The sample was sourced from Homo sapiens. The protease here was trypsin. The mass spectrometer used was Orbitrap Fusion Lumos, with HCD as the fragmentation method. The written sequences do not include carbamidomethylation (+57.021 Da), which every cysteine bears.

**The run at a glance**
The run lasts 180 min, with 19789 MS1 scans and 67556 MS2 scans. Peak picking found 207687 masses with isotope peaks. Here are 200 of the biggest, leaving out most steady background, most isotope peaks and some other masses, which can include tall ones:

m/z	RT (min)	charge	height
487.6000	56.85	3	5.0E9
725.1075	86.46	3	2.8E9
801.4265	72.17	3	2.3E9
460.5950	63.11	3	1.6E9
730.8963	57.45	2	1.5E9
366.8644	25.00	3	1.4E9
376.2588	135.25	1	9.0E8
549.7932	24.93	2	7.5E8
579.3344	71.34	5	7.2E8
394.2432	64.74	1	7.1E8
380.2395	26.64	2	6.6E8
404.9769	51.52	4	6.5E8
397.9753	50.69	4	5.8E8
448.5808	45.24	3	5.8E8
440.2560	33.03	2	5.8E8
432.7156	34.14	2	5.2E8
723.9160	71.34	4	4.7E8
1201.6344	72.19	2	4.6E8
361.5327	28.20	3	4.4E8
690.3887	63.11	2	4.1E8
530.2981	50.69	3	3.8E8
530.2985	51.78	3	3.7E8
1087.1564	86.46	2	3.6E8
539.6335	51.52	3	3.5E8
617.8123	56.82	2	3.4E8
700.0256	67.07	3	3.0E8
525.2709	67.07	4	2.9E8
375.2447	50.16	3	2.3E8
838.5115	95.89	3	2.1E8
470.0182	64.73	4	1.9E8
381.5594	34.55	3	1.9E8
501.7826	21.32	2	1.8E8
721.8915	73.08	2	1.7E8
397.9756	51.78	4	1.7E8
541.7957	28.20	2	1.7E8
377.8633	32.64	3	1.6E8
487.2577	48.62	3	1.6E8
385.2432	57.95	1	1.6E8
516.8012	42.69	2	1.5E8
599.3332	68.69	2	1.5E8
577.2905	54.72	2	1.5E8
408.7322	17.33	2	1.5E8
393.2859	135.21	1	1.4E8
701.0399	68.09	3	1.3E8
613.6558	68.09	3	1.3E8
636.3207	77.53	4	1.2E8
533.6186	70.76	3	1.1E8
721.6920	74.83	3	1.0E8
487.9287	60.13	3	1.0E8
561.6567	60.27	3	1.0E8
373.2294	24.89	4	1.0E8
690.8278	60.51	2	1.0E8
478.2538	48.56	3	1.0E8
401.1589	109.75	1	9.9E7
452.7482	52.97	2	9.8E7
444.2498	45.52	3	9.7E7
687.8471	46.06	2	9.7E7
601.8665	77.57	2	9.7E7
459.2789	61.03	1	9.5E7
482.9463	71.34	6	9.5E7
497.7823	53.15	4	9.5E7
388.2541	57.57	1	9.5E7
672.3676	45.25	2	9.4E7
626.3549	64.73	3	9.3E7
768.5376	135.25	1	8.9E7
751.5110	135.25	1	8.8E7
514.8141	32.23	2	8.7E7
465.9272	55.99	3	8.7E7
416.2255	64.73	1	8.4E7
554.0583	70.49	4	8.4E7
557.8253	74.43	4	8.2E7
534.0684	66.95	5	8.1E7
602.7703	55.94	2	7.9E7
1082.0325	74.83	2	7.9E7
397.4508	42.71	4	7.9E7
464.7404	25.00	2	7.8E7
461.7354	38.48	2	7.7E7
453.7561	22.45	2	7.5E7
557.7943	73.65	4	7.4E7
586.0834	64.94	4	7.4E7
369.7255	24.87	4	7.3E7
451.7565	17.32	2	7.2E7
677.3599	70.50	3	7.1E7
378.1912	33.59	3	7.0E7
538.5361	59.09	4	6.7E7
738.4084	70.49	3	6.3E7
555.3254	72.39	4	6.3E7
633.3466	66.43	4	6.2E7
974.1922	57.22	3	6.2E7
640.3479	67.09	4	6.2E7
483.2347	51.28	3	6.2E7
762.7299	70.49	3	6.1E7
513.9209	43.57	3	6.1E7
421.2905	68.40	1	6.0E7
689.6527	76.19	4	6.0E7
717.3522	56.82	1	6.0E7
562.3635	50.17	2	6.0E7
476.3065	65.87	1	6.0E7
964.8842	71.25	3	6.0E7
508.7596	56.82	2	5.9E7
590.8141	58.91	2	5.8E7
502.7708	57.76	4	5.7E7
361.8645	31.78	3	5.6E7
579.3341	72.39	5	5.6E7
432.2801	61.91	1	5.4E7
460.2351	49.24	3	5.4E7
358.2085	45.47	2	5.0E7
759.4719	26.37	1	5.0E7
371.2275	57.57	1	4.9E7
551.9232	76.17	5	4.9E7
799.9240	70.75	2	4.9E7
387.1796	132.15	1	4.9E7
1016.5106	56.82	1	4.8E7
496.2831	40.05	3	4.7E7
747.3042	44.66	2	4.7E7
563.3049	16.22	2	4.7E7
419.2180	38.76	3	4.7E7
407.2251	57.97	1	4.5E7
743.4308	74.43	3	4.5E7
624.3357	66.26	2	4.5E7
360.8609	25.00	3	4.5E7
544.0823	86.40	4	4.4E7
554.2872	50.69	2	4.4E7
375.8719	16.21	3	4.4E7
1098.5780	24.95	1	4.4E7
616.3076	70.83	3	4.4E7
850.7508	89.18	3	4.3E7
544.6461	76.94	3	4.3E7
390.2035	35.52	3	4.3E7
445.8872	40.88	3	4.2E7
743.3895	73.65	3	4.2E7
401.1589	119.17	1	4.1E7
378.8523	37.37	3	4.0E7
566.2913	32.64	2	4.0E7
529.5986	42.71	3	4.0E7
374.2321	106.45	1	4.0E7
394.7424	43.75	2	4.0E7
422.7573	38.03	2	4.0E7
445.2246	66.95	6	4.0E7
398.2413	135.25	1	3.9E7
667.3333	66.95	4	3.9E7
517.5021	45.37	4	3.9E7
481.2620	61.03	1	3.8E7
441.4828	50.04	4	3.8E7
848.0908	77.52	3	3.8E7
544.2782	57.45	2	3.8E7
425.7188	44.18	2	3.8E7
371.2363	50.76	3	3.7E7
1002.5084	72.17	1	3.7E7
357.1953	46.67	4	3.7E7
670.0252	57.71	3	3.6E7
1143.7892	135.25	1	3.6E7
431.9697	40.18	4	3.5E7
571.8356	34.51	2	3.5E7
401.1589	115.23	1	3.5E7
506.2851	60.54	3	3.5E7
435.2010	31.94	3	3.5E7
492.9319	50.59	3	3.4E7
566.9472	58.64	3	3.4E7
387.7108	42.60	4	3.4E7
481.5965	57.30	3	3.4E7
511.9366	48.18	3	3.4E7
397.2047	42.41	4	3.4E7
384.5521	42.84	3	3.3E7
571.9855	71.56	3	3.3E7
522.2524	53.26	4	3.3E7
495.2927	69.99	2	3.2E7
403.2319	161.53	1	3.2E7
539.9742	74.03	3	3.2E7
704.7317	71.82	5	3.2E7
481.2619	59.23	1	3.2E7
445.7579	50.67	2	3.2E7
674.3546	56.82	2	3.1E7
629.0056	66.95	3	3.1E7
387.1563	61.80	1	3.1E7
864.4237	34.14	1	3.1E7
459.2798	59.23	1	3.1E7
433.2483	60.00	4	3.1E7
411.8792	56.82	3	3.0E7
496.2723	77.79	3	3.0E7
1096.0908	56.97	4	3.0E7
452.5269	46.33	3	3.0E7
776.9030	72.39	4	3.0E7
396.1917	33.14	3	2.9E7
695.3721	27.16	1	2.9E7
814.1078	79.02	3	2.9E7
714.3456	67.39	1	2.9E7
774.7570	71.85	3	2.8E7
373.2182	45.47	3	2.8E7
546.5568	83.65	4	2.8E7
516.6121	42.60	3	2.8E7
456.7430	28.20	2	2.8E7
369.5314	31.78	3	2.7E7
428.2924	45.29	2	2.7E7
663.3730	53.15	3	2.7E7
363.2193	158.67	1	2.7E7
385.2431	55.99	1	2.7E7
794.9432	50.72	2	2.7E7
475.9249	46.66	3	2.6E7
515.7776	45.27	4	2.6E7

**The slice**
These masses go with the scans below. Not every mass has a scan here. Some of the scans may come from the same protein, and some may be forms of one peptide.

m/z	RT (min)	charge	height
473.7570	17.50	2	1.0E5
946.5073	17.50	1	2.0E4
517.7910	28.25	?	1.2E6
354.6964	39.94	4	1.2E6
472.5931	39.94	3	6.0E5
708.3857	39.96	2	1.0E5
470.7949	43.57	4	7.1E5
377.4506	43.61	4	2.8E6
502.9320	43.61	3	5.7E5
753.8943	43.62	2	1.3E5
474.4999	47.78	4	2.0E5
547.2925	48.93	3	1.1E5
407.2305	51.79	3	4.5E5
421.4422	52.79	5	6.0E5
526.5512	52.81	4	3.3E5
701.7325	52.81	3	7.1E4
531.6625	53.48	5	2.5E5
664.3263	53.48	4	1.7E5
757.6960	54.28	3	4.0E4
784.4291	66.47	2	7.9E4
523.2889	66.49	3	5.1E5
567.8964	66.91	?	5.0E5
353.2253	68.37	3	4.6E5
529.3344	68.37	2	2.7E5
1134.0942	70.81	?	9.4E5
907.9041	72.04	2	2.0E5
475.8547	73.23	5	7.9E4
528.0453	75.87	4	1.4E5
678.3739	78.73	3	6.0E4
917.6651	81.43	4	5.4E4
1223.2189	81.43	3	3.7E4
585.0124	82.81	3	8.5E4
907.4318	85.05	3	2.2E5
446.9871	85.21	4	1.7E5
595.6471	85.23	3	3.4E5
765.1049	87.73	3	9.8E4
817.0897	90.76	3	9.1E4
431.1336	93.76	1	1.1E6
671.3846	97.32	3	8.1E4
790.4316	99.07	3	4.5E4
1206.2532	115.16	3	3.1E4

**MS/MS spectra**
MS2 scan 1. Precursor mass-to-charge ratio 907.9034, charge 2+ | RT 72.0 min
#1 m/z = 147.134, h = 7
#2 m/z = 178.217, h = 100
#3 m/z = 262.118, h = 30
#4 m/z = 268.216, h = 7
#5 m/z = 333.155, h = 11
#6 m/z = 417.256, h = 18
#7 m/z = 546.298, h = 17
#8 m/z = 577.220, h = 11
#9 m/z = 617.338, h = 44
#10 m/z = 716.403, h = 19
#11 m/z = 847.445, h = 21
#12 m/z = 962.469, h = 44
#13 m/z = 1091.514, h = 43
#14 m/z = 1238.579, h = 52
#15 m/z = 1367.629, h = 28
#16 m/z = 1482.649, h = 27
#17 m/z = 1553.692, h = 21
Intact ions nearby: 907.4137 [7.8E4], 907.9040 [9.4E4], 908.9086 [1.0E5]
Match: FNADEFEDMVAEK[GG]R - 0.99
Explained peaks: 262.118 -> b2, 333.155 -> b3, 417.256 -> y2, 546.298 -> y3, 577.220 -> b5, 617.338 -> y4, 716.403 -> y5, 847.445 -> y6, 962.469 -> y7, 1091.514 -> y8, 1238.579 -> y9, 1367.629 -> y10, 1482.649 -> y11, 1553.692 -> y12

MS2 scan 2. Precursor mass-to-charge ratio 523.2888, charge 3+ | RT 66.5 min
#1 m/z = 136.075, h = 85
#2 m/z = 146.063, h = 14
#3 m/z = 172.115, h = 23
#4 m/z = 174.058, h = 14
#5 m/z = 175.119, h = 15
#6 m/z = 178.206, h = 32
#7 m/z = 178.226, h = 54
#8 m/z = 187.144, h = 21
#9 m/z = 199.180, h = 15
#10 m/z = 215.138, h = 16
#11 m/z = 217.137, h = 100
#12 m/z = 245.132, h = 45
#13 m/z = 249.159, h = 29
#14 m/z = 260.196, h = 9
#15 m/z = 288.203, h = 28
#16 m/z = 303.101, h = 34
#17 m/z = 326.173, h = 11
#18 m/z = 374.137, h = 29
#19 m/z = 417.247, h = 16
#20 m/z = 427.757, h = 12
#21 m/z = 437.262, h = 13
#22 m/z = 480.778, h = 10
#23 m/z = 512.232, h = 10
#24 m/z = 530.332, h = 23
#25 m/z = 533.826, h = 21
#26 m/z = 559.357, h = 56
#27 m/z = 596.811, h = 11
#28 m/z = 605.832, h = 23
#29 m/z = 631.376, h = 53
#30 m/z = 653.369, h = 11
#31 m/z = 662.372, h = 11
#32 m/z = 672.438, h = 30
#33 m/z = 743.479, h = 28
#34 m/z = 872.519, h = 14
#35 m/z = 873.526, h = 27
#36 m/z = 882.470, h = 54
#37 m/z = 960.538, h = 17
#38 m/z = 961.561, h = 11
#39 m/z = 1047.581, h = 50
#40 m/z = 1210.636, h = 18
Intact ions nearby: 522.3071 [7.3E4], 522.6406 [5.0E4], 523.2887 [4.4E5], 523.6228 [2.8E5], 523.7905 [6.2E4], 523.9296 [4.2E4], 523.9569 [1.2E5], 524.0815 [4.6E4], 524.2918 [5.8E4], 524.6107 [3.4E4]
Match: MLIYSSK[GG]TLELR - 0.99
Explained peaks: 136.075 -> immonium Y, 175.119 -> y1, 187.144 -> int(TL-CO), 215.138 -> int(TL), 217.137 -> a2, 245.132 -> b2, 288.203 -> y2, 417.247 -> y3, 437.262 -> y6^2, 480.778 -> y7^2, 530.332 -> y4, 605.832 -> y9^2, 631.376 -> y5, 653.369 -> y10-H2O^2, 662.372 -> y10^2, 873.526 -> y6, 960.538 -> y7, 1047.581 -> y8, 1210.636 -> y9

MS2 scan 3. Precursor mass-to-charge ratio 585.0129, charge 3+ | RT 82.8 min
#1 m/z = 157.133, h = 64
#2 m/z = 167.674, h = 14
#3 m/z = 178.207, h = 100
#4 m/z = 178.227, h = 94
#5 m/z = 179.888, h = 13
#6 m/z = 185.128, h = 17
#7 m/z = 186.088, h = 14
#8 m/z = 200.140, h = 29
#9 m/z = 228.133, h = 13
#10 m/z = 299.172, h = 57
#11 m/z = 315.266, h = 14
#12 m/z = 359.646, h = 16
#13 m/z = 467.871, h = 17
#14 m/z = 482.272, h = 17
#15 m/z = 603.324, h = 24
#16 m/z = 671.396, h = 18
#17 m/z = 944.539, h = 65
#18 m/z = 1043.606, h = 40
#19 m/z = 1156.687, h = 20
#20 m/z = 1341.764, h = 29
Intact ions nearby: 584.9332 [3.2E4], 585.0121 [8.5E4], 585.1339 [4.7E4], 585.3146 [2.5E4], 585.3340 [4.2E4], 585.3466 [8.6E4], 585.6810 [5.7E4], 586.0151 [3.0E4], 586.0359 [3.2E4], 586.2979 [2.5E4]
Match: AINIGQLVDVK[GG]VLEK - 0.70 / AINIGQLVDVKVLEK[GG] - 0.20
Too few site-determining ions to place the modification firmly.
Explained peaks for the leading candidate: 157.133 -> a2, 185.128 -> b2, 186.088 -> int(GQ), 200.140 -> int(IN-CO), 228.133 -> int(IN), 299.172 -> b3, 671.396 -> y11^2, 944.539 -> y7, 1043.606 -> y8, 1156.687 -> y9, 1341.764 -> y11

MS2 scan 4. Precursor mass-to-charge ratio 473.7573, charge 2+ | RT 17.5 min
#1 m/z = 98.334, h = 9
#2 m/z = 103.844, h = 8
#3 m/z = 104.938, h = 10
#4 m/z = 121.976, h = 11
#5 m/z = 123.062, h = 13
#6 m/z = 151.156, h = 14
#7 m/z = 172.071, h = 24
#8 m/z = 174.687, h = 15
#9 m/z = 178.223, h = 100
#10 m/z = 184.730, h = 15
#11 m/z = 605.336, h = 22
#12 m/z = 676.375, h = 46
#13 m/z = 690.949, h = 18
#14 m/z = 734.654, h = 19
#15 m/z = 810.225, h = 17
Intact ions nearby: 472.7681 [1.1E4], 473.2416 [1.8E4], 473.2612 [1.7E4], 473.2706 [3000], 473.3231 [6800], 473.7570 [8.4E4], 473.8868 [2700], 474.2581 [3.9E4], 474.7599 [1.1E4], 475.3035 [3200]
Match: GNVAK[GG]TSR - 0.90
Explained peaks: 172.071 -> b2, 605.336 -> y4, 676.375 -> y5

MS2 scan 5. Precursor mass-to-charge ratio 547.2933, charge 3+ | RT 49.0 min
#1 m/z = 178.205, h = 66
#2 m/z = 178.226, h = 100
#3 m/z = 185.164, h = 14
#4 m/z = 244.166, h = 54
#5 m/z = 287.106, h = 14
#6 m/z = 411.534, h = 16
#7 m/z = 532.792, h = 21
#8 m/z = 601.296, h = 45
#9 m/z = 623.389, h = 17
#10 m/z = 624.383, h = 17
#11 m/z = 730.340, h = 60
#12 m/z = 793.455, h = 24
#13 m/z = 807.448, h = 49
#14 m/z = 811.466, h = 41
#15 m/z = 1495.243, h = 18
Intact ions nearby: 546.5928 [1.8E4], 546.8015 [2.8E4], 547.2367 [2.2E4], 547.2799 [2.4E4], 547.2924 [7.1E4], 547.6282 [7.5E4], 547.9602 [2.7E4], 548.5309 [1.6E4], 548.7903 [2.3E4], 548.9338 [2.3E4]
Match: K[GG]PALVSTVEGGQDPK - 0.90
Explained peaks: 244.166 -> y2, 601.296 -> y6, 623.389 -> b5, 730.340 -> y7, 793.455 -> b7-H2O, 811.466 -> b7

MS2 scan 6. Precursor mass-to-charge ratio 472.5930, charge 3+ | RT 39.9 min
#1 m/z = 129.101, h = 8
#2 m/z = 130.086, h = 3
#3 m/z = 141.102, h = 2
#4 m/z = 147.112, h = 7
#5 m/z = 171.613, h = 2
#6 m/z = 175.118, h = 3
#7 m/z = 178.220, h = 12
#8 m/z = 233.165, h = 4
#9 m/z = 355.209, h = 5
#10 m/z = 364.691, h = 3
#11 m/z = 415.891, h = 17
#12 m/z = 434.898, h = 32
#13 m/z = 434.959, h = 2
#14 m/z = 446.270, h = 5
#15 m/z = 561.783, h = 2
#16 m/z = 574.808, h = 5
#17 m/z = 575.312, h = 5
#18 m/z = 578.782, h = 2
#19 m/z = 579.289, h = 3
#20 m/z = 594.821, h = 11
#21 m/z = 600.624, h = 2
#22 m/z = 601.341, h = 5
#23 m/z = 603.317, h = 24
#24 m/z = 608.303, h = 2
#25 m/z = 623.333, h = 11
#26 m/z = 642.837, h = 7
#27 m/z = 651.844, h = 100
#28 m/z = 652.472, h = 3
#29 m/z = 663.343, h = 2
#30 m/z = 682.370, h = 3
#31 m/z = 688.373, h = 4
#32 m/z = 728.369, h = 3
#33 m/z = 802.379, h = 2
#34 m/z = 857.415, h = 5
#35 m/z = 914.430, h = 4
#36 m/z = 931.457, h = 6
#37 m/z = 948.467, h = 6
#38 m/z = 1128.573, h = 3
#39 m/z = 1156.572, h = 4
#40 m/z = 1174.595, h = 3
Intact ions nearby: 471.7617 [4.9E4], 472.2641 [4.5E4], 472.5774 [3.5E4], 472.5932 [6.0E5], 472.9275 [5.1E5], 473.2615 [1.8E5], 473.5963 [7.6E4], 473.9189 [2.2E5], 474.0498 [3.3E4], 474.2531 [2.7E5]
Match: IPTRPFEEGK[GG]K - 0.98
Explained peaks: 129.101 -> y1-H2O, 130.086 -> y1-NH3, 147.112 -> y1, 355.209 -> int(PTR), 434.898 -> y10^3, 446.270 -> y3, 575.312 -> y4, 603.317 -> y9^2, 642.837 -> y10-H2O^2, 651.844 -> y10^2, 728.369 -> int(PTRPFE), 931.457 -> y7-NH3, 948.467 -> y7

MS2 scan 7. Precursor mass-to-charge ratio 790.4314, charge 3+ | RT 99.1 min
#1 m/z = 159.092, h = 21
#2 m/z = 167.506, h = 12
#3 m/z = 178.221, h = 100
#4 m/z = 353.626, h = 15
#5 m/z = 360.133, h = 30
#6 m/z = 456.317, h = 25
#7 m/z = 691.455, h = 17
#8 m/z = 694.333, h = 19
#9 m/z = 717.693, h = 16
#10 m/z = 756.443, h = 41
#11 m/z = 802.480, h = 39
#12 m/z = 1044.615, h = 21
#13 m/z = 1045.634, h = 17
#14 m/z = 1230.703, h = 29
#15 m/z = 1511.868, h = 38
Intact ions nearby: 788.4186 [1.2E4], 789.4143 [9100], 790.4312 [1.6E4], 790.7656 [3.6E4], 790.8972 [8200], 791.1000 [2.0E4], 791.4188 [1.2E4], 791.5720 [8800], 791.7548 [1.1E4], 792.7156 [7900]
Match: GGGTLCAQLPALWK[GG]AFQPLVK - 0.90
Explained peaks: 159.092 -> immonium W, 360.133 -> int(CAQ), 456.317 -> y4, 756.443 -> y12^2, 802.480 -> y7, 1044.615 -> y8, 1230.703 -> y9, 1511.868 -> y12

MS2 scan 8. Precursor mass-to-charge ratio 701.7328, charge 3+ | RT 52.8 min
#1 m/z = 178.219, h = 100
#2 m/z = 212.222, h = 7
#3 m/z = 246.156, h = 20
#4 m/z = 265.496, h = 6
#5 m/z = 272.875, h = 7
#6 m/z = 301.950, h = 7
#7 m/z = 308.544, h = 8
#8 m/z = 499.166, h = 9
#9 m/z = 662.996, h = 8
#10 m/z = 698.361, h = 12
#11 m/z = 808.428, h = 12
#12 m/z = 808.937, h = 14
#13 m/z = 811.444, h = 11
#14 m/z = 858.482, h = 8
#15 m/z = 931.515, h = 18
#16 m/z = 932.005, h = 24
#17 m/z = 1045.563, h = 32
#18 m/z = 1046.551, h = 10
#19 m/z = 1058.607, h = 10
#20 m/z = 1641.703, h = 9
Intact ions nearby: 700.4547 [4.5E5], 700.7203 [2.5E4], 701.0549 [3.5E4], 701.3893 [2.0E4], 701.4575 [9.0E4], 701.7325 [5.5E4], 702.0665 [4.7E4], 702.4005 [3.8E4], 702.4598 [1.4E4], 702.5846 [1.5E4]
Match: KIFVGTK[GG]GIPHLVTHDAR - 0.85
Explained peaks: 246.156 -> y2, 698.361 -> y6, 808.428 -> y14^2, 808.937 -> y14^2 13C, 811.444 -> y7, 931.515 -> y16^2, 1045.563 -> y9

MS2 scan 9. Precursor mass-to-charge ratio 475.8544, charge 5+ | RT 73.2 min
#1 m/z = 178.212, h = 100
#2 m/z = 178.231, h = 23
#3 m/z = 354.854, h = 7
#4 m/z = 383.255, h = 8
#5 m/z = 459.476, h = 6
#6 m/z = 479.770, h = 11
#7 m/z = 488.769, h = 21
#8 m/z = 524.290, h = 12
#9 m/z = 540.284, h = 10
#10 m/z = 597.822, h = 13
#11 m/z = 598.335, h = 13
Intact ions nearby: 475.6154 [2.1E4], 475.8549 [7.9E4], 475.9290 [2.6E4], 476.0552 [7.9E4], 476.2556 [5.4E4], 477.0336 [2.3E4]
Match: HWMLDKLTGVFAPRPSTGPHK - 0.60
Explained peaks: 479.770 -> y9-H2O^2, 488.769 -> y9^2, 524.290 -> y10^2, 597.822 -> y11^2

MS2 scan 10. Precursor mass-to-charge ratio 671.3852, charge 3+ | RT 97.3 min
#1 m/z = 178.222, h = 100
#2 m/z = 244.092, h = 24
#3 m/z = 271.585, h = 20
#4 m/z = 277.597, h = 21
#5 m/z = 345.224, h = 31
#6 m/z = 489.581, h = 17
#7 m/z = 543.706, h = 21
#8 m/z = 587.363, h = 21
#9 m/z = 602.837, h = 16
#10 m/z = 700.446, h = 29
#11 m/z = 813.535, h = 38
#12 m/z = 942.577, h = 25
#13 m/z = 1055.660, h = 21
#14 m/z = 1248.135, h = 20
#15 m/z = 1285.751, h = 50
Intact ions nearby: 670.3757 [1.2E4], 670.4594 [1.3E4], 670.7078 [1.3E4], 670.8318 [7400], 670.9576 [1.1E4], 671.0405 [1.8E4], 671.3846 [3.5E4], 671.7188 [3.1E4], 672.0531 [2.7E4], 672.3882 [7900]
Match: ASVENLLTEIEILK[GG]GIR - 0.90
Explained peaks: 244.092 -> int(EN), 345.224 -> y3, 587.363 -> y4, 700.446 -> y5, 813.535 -> y6, 942.577 -> y7, 1055.660 -> y8, 1285.751 -> y10

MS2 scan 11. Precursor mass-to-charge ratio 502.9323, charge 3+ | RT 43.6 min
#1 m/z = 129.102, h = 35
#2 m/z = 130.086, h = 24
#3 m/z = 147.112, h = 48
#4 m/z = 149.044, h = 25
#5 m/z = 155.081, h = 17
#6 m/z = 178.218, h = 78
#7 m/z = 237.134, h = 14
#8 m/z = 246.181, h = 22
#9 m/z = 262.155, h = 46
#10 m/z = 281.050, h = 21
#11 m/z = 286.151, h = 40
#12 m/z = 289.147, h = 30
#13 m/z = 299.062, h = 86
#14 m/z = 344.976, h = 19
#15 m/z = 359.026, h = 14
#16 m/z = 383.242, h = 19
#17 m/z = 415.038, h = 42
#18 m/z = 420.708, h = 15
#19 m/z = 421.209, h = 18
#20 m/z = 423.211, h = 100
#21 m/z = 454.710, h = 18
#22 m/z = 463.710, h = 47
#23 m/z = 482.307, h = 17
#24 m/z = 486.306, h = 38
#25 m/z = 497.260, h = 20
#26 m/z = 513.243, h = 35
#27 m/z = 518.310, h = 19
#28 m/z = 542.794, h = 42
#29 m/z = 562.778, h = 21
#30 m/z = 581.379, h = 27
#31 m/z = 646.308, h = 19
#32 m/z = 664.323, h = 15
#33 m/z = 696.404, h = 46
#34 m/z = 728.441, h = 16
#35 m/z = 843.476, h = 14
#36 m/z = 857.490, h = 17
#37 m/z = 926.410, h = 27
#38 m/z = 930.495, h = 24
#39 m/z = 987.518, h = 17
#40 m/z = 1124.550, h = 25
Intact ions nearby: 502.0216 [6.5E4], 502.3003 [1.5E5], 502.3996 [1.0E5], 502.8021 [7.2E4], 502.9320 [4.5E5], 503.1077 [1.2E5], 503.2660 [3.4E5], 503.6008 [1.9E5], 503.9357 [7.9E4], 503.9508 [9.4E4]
Match: ERHPGSFDVVHVK - 0.98
Explained peaks: 129.102 -> y1-H2O, 130.086 -> y1-NH3, 147.112 -> y1, 155.081 -> int(PG), 237.134 -> int(VH), 246.181 -> y2, 286.151 -> b2, 289.147 -> b5^2, 383.242 -> y3, 423.211 -> b3, 454.710 -> b8-H2O^2, 463.710 -> b8^2, 482.307 -> y4, 497.260 -> prec-NH3^3, 513.243 -> b9^2, 542.794 -> y10^2, 562.778 -> b10^2, 581.379 -> y5, 646.308 -> b6-H2O, 664.323 -> b6, 696.404 -> y6, 843.476 -> y7, 926.410 -> b8, 930.495 -> y8, 987.518 -> y9, 1124.550 -> b10

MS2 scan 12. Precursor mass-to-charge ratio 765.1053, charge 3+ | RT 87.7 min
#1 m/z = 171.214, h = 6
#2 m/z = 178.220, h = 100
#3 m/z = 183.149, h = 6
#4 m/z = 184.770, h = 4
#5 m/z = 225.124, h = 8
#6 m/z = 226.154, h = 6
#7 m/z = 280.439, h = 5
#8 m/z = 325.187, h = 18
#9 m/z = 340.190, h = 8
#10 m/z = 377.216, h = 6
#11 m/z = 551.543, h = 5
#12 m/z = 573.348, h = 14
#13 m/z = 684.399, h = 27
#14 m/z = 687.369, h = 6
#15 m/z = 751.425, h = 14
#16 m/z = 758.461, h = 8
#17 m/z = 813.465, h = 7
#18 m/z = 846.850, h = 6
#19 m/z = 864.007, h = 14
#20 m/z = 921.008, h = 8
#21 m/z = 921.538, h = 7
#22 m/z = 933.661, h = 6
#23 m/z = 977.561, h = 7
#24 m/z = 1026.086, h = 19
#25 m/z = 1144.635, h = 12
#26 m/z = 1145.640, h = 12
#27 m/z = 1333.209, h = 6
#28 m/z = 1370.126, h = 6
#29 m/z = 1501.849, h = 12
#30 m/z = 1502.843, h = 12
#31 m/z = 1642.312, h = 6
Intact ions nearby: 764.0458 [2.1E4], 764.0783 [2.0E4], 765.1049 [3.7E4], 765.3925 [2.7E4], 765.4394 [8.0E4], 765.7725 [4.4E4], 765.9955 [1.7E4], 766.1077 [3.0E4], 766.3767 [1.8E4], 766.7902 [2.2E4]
Match: K[GG]PKARPEDVVNLDLKSTLR - 0.55
Explained peaks: 684.399 -> y18^3, 751.425 -> y13^2, 921.538 -> b7, 977.561 -> y17^2, 1026.086 -> y18^2, 1501.849 -> y13, 1502.843 -> y13 13C

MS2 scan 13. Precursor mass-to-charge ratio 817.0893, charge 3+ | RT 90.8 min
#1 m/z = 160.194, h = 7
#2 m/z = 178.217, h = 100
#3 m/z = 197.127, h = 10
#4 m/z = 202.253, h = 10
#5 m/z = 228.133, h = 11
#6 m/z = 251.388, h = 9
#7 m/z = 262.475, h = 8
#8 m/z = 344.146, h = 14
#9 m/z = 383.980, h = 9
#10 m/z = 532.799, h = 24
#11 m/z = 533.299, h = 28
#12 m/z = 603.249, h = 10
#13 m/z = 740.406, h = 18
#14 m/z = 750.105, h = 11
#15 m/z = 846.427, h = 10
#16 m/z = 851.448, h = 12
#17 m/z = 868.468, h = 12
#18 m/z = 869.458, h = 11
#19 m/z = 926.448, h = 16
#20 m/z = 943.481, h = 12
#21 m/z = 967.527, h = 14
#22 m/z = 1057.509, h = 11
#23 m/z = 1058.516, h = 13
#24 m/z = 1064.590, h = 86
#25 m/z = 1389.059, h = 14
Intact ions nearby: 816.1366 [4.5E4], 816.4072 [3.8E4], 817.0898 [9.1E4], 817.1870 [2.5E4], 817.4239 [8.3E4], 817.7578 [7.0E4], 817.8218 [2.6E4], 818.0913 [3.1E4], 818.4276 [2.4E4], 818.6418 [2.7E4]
Match: LSCQNLGAVLDDVPVQGFFK[GG]K - 0.85
Explained peaks: 197.127 -> int(VP), 228.133 -> int(NL), 344.146 -> int(LDD), 532.799 -> y8^2, 533.299 -> y8^2 13C, 603.249 -> b5, 740.406 -> y5, 851.448 -> y6-NH3, 868.468 -> y6, 926.448 -> b9-NH3, 943.481 -> b9, 967.527 -> y7, 1064.590 -> y8

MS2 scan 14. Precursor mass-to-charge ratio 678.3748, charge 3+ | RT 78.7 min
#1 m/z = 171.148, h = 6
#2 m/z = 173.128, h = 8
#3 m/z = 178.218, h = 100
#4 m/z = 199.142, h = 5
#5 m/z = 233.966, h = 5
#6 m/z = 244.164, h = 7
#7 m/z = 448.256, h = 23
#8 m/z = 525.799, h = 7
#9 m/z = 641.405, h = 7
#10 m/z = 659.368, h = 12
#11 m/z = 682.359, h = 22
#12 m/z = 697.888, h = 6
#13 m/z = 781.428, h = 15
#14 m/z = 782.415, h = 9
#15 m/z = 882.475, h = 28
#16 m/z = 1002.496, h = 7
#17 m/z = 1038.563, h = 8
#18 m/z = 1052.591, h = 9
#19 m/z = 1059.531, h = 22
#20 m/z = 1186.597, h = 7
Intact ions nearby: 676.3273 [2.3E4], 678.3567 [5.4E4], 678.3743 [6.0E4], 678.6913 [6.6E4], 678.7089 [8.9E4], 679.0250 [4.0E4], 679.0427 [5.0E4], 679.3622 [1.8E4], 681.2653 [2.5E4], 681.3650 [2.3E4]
Match: VVK[GG]VTPNEGLTVSFPFGK - 0.90
Explained peaks: 171.148 -> a2, 199.142 -> b2, 448.256 -> y4, 641.405 -> b5, 682.359 -> y6, 781.428 -> y7, 882.475 -> y8, 1038.563 -> b9, 1052.591 -> y10

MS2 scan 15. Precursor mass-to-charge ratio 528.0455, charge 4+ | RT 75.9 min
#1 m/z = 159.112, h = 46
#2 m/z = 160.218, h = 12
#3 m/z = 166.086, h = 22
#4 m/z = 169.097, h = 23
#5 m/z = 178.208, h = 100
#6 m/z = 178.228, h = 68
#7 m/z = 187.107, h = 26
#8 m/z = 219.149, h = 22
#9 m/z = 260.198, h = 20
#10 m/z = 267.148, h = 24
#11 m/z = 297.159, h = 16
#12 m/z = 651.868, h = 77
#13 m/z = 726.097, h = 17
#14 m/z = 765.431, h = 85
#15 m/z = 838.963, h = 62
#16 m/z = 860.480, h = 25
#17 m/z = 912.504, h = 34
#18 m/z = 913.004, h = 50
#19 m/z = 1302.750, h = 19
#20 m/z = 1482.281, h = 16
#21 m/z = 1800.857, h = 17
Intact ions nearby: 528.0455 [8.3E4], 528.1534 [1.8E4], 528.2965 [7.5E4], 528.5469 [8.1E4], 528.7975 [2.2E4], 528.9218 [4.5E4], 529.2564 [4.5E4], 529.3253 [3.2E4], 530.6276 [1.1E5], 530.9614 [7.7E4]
Match: VSVFFGGLSIK[GG]KDEEVLK - 0.80 / VSVFFGGLSIKK[GG]DEEVLK - 0.10
Too few site-determining ions to place the modification firmly.
Explained peaks for the leading candidate: 159.112 -> a2, 169.097 -> b2-H2O, 187.107 -> b2, 260.198 -> y2, 651.868 -> y10^2, 765.431 -> y13^2, 838.963 -> y14^2, 860.480 -> y7, 912.504 -> y15^2, 913.004 -> y15^2 13C, 1302.750 -> y10

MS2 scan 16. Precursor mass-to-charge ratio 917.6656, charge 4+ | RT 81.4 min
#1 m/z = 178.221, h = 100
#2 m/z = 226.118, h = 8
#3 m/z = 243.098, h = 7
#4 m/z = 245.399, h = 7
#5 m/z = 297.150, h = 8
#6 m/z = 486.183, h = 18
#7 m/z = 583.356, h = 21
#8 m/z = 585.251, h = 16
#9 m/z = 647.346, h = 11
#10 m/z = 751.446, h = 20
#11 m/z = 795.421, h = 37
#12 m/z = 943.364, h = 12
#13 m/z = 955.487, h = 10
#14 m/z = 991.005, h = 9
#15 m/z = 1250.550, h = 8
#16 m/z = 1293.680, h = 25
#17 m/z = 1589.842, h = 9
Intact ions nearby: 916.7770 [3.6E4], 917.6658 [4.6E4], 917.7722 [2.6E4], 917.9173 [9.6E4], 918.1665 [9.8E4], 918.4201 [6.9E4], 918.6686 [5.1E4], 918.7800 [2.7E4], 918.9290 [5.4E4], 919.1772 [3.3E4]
Match: [Acetyl]-AEQDVENDLLDYDEEEEPQAPQESTPAPPK[GG]K - 0.85
Explained peaks: 226.118 -> int(PQ), 243.098 -> b2, 486.183 -> b4, 583.356 -> y4, 585.251 -> b5, 647.346 -> y11^2, 751.446 -> y6, 795.421 -> y14^2, 943.364 -> b8, 1293.680 -> y11, 1589.842 -> y14

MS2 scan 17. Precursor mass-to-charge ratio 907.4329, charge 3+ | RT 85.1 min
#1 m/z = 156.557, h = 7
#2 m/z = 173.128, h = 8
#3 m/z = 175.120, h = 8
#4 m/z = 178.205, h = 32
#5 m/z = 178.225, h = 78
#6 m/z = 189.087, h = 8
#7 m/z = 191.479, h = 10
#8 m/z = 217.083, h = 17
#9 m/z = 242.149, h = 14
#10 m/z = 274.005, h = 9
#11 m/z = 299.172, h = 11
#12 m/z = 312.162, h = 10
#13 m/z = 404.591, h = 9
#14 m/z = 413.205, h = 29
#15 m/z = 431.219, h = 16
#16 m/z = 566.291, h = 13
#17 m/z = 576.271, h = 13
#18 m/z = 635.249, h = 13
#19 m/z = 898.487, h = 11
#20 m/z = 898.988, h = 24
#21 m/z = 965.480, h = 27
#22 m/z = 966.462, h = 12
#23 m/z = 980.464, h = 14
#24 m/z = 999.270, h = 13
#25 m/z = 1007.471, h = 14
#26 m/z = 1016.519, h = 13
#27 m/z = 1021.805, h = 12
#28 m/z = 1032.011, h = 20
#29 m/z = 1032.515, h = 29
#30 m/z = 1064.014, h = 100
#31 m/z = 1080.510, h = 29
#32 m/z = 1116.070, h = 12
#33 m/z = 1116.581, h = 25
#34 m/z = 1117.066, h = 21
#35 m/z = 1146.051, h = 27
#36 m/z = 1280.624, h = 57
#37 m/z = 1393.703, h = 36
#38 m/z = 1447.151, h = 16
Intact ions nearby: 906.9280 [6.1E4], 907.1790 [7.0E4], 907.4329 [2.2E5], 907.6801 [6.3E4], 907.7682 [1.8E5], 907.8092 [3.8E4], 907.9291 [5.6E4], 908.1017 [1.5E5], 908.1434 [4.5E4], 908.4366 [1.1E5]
Match: TDITYPAGFM[Oxidation]DVISIDK[GG]TGENFR - 0.90
Explained peaks: 175.120 -> y1, 189.087 -> a2, 217.083 -> b2, 413.205 -> b4-H2O, 431.219 -> b4, 576.271 -> b5-H2O, 635.249 -> int(PAGFM[Oxidation]D), 965.480 -> y7, 966.462 -> b9, 1032.011 -> y18-CH4SO^2, 1032.515 -> y18-CH4SO^2 13C, 1064.014 -> y18^2, 1080.510 -> y8, 1280.624 -> y10, 1393.703 -> y11

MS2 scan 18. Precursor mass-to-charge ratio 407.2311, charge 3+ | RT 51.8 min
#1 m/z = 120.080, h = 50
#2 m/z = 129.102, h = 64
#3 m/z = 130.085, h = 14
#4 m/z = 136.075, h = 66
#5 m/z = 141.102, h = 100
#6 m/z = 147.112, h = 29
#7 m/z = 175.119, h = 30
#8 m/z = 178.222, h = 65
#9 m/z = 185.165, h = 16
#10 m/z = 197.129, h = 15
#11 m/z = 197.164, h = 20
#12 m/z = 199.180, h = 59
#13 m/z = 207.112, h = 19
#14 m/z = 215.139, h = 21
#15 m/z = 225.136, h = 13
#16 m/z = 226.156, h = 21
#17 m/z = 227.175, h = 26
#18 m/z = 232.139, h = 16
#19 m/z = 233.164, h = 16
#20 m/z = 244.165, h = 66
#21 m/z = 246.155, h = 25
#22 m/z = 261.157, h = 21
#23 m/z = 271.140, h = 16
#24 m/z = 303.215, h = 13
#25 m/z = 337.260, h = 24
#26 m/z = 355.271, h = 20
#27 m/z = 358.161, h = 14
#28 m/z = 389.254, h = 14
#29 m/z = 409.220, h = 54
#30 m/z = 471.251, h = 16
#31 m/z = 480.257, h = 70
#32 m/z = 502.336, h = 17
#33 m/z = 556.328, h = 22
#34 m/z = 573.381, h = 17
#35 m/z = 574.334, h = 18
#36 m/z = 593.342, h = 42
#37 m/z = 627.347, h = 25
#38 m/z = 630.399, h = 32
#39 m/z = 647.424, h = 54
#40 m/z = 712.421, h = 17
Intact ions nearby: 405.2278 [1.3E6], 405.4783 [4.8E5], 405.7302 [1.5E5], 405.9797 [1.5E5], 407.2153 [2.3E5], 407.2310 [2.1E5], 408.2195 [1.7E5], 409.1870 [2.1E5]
Match: LK[GG]DGVLAYAR - 0.99
Explained peaks: 136.075 -> immonium Y, 175.119 -> y1, 246.155 -> y2, 409.220 -> y3, 471.251 -> b3, 480.257 -> y4, 593.342 -> y5, 627.347 -> b5

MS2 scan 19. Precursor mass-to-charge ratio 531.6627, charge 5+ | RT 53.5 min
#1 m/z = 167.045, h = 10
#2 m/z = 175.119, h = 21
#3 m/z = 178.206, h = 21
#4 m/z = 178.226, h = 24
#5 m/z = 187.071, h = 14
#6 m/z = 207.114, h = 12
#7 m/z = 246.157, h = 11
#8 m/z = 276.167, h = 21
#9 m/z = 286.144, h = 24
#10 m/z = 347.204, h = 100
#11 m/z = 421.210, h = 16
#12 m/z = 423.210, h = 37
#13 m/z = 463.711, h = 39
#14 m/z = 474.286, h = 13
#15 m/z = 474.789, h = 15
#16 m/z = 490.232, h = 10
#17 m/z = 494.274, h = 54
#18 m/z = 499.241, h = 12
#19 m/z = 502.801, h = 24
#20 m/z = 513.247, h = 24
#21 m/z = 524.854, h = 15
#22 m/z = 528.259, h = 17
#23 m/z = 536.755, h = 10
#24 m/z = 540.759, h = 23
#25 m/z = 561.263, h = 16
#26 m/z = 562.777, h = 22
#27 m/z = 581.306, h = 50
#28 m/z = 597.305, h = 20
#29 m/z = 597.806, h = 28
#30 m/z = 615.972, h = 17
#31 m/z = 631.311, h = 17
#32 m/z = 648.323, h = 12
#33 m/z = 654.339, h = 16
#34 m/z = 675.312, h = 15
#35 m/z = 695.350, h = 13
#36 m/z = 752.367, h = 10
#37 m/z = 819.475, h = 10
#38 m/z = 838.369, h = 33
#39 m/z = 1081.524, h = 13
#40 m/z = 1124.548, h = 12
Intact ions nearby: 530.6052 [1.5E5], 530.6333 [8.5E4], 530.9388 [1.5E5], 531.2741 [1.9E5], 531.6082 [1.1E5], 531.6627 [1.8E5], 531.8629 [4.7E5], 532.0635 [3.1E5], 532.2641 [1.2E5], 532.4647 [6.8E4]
Relative to scan 11, the neutral mass is about 1147.50 Da heavier. The peaks in common include scan 11's b3, b8^2, b9^2, b10 and b10^2.
Match: ERHPGSFDVVHVK[GG]DANGNSFATR - 0.99
Explained peaks: 175.119 -> y1, 187.071 -> int(DA), 276.167 -> y2, 347.204 -> y3, 421.210 -> b11^3, 423.210 -> b3, 463.711 -> b8^2, 494.274 -> y4, 513.247 -> b9^2, 528.259 -> prec-NH3^5, 562.777 -> b10^2, 581.306 -> y5, 631.311 -> b11^2, 695.350 -> y6, 752.367 -> y7, 1124.548 -> b10

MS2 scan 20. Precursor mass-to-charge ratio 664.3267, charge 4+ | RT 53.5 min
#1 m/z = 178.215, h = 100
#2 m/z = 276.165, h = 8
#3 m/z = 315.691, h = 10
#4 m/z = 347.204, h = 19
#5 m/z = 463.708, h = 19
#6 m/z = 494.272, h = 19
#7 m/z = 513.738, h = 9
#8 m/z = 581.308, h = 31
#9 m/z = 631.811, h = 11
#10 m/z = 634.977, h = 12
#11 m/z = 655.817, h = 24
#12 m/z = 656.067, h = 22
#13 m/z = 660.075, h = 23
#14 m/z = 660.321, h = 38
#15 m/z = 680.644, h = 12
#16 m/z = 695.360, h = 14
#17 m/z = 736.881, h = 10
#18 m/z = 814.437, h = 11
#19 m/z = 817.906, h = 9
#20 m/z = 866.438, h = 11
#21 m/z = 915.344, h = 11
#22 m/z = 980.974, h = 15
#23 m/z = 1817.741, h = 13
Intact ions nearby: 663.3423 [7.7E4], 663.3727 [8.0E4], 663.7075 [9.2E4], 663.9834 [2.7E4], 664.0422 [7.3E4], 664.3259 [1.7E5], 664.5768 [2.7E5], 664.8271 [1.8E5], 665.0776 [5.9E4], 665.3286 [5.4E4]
The same neutral mass as scan 19, in a different charge state and at about the same time. Recurring here: that scan's b8^2, y2, y3, y4 and y5.
Match: ERHPGSFDVVHVK[GG]DANGNSFATR - 0.90
Explained peaks: 276.165 -> y2, 347.204 -> y3, 463.708 -> b8^2, 494.272 -> y4, 581.308 -> y5, 634.977 -> b16^3, 660.075 -> prec-NH3^4, 660.321 -> prec-NH3^4 13C

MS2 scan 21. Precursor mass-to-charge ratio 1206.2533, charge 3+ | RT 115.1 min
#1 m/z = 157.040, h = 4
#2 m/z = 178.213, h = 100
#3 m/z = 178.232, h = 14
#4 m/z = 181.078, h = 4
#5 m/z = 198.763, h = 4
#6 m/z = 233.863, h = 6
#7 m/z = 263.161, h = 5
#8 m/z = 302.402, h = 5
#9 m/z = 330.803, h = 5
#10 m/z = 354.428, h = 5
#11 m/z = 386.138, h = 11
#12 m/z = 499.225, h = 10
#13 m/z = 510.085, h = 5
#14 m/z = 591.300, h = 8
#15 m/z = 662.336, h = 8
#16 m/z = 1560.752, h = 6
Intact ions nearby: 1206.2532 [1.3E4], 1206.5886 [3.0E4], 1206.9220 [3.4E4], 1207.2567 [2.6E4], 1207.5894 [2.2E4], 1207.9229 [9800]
Match: [Acetyl]-MDPLSELQDDLTLDDTSEALNQLK[GG]LASIDEK - 0.60
Explained peaks: 386.138 -> b3, 499.225 -> b4, 591.300 -> y5, 662.336 -> y6

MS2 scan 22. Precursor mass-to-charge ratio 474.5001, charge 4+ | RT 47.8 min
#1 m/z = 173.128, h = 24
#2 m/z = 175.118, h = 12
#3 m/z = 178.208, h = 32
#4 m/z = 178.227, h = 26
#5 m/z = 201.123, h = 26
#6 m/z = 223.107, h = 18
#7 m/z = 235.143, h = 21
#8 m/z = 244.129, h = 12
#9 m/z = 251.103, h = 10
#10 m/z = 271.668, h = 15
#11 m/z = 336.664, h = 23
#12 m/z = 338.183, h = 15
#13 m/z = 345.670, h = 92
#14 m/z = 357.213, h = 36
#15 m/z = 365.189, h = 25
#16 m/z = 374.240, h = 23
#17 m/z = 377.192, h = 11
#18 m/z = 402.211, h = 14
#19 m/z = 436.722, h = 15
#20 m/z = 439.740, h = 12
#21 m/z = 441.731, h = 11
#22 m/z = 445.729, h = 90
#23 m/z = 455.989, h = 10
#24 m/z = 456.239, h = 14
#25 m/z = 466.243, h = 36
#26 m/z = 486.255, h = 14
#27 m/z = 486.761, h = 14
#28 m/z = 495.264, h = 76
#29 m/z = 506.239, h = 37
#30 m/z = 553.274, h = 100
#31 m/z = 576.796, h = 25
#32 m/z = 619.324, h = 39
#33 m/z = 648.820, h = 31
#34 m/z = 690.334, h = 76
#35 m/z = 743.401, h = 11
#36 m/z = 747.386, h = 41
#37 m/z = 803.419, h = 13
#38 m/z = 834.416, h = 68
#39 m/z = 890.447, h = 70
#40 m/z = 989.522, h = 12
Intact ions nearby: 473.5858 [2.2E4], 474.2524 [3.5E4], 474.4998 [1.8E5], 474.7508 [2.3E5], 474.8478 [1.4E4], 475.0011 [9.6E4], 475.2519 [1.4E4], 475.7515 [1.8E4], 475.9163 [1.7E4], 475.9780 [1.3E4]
Match: KDIK[GG]GSYVSIHSSGFR - 0.95
Explained peaks: 173.128 -> int(SI-CO), 175.118 -> y1, 201.123 -> int(SI), 223.107 -> int(SY-CO), 244.129 -> b2, 251.103 -> int(SY), 336.664 -> y6-H2O^2, 338.183 -> int(SIH), 345.670 -> y6^2, 357.213 -> b3, 402.211 -> y7^2, 436.722 -> y8-H2O^2, 445.729 -> y8^2, 466.243 -> y4, 486.255 -> y9-H2O^2, 495.264 -> y9^2, 553.274 -> y5, 576.796 -> y10^2, 648.820 -> y12^2, 690.334 -> y6, 743.401 -> b6, 803.419 -> y7, 890.447 -> y8, 989.522 -> y9

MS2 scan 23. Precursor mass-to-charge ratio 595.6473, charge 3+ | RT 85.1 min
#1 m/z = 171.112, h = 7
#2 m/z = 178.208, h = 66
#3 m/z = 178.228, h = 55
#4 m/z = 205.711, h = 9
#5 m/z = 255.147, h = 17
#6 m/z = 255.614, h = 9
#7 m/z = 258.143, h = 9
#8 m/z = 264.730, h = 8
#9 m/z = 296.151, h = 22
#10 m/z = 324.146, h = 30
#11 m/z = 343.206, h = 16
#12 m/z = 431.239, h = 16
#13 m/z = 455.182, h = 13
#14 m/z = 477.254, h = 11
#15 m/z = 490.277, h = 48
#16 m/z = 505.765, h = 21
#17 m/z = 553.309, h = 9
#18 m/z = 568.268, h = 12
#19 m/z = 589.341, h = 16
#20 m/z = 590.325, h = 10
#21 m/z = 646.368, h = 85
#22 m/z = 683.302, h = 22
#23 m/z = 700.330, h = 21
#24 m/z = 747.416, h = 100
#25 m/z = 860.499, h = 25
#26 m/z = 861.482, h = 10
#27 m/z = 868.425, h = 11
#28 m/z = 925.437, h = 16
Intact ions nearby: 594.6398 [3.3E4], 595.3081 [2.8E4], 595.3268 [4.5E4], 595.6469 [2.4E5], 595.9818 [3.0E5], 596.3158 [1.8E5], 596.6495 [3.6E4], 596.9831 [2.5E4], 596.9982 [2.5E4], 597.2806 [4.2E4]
Match: HWMLDK[GG]LTGVFAPR - 0.99
Explained peaks: 255.147 -> y2-NH3, 258.143 -> int(TGV), 296.151 -> a2, 324.146 -> b2, 343.206 -> y3, 455.182 -> b3, 490.277 -> y4, 568.268 -> b4, 589.341 -> y5, 646.368 -> y6, 683.302 -> b5, 747.416 -> y7, 860.499 -> y8, 925.437 -> b6

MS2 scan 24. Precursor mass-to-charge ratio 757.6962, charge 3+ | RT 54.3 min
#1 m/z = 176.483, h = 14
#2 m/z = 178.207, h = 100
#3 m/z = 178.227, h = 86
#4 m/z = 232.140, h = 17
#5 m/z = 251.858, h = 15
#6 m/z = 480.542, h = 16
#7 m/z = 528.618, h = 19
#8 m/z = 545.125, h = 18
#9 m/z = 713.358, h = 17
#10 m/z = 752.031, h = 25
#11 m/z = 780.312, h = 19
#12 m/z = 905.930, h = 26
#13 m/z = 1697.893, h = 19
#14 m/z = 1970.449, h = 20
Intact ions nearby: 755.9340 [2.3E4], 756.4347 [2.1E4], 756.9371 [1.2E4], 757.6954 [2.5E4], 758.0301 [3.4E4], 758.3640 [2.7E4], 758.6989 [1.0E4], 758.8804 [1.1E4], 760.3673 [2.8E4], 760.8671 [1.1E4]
Match: EFLAHSAK[GG]VHSVAWSCDGR - 0.60
Explained peaks: 232.140 -> y2, 752.031 -> prec-NH3^3, 780.312 -> y6, 905.930 -> y15^2

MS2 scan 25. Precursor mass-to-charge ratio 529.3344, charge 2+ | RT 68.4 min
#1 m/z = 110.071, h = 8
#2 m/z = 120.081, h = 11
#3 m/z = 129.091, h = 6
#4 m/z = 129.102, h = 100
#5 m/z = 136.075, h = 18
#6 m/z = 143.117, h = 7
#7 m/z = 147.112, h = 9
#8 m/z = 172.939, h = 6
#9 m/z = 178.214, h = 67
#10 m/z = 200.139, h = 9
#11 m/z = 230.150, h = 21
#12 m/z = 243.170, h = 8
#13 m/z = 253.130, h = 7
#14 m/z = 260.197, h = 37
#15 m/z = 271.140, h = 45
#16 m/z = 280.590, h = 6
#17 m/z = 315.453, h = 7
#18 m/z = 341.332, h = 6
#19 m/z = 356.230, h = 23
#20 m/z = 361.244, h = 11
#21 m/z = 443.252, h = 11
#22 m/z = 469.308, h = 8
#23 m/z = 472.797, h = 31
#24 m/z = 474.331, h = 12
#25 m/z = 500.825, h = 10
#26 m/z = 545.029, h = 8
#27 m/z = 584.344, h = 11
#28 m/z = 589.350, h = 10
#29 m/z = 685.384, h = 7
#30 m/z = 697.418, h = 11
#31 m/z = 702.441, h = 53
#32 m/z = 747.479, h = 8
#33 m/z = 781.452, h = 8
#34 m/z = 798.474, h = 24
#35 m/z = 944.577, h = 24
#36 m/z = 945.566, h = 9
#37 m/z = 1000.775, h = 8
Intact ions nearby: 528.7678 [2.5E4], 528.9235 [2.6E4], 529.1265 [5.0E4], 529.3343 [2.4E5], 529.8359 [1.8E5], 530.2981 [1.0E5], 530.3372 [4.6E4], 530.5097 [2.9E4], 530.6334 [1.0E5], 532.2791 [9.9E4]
Match: LK[GG]LDLTKL - 0.99
Explained peaks: 230.150 -> int(TK), 243.170 -> y2-NH3, 260.197 -> y2, 356.230 -> b2, 361.244 -> y3, 443.252 -> int(LDLT), 469.308 -> b3, 472.797 -> y7^2, 474.331 -> y4, 584.344 -> b4, 589.350 -> y5, 697.418 -> b5, 702.441 -> y6, 781.452 -> b6-NH3, 798.474 -> b6, 944.577 -> y7

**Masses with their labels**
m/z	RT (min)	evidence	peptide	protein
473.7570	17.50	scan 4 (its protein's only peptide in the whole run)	GNVAK[GG]TSR	SERP1 (rests on one peptide)
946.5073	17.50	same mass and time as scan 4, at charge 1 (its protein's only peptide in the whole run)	GNVAK[GG]TSR	SERP1 (rests on one peptide)
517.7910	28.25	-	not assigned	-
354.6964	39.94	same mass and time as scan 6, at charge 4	IPTRPFEEGK[GG]K	GORASP2
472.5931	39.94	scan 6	IPTRPFEEGK[GG]K	GORASP2
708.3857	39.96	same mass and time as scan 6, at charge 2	IPTRPFEEGK[GG]K	GORASP2
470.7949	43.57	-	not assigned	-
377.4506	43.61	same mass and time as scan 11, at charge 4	ERHPGSFDVVHVK	RPS4X (or a close relative)
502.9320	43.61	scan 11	ERHPGSFDVVHVK	RPS4X (or a close relative)
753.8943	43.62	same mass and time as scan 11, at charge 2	ERHPGSFDVVHVK	RPS4X (or a close relative)
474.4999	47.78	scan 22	KDIK[GG]GSYVSIHSSGFR	DDX39A
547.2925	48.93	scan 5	K[GG]PALVSTVEGGQDPK	PDCD11
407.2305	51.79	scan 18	LK[GG]DGVLAYAR	PDCD11
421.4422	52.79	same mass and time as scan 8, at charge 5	KIFVGTK[GG]GIPHLVTHDAR	RPS4X
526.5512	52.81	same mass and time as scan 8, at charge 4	KIFVGTK[GG]GIPHLVTHDAR	RPS4X
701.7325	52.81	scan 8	KIFVGTK[GG]GIPHLVTHDAR	RPS4X
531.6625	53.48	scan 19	ERHPGSFDVVHVK[GG]DANGNSFATR	RPS4X (or a close relative)
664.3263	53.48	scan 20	ERHPGSFDVVHVK[GG]DANGNSFATR	RPS4X (or a close relative)
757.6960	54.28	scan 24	EFLAHSAK[GG]VHSVAWSCDGR (uncertain)	THOC3, if the peptide is right
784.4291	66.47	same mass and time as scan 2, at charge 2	MLIYSSK[GG]TLELR	GORASP2
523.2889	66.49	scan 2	MLIYSSK[GG]TLELR	GORASP2
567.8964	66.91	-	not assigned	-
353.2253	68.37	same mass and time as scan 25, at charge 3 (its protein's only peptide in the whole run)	LK[GG]LDLTKL	TMEM59L (rests on one peptide)
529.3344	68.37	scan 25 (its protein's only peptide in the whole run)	LK[GG]LDLTKL	TMEM59L (rests on one peptide)
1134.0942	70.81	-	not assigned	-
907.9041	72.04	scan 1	FNADEFEDMVAEK[GG]R	RPL10
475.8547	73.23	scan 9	HWMLDKLTGVFAPRPSTGPHK (uncertain)	RPS4X (or a close relative), if the peptide is right
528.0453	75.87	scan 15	VSVFFGGLSIK[GG]KDEEVLK (site uncertain)	DDX39A
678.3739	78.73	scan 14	VVK[GG]VTPNEGLTVSFPFGK	PDCD11
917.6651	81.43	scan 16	[Acetyl]-AEQDVENDLLDYDEEEEPQAPQESTPAPPK[GG]K	DDX39A
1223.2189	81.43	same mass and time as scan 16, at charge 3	[Acetyl]-AEQDVENDLLDYDEEEEPQAPQESTPAPPK[GG]K	DDX39A
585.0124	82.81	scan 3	AINIGQLVDVK[GG]VLEK (site uncertain)	PDCD11
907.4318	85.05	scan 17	TDITYPAGFM[Oxidation]DVISIDK[GG]TGENFR	RPS4X
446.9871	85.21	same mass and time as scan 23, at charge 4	HWMLDK[GG]LTGVFAPR	RPS4X (or a close relative)
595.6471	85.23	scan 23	HWMLDK[GG]LTGVFAPR	RPS4X (or a close relative)
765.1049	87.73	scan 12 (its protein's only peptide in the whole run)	K[GG]PKARPEDVVNLDLKSTLR (uncertain)	PARVB, if the peptide is right (rests on one peptide)
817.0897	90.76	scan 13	LSCQNLGAVLDDVPVQGFFK[GG]K	PDCD11
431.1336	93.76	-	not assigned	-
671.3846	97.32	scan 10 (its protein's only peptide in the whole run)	ASVENLLTEIEILK[GG]GIR	ULK3 (rests on one peptide)
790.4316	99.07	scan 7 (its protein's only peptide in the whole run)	GGGTLCAQLPALWK[GG]AFQPLVK	DNASE2 (rests on one peptide)
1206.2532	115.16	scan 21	[Acetyl]-MDPLSELQDDLTLDDTSEALNQLK[GG]LASIDEK (uncertain)	ARHGAP1, if the peptide is right

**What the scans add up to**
- Scans 2 and 6: 2 peptides of Golgi reassembly-stacking protein 2 (GORASP2, Q9H8Y8). These scans cover residues 69-80 and 202-212 of its 452 residues.
- Scans 3, 5, 13, 14 and 18: 5 peptides of Protein RRP5 homolog (PDCD11, Q14690). These scans cover residues 359-379, 386-395, 632-646, 707-721 and 1237-1254 of its 1871 residues.
- Scans 8, 11, 17, 19, 20 and 23: 5 peptides of Small ribosomal subunit protein eS4, X isoform (RPS4X, P62701). These scans cover residues 17-30, 78-100, 128-145 and 199-221 of its 263 residues. 3 of the peptides could also come from a close relative. Scan 9 may belong here too.
- Scans 15, 16 and 22: 3 peptides of ATP-dependent RNA helicase DDX39A (DDX39A, O00148). These scans cover residues 2-47 and 144-161 of its 427 residues.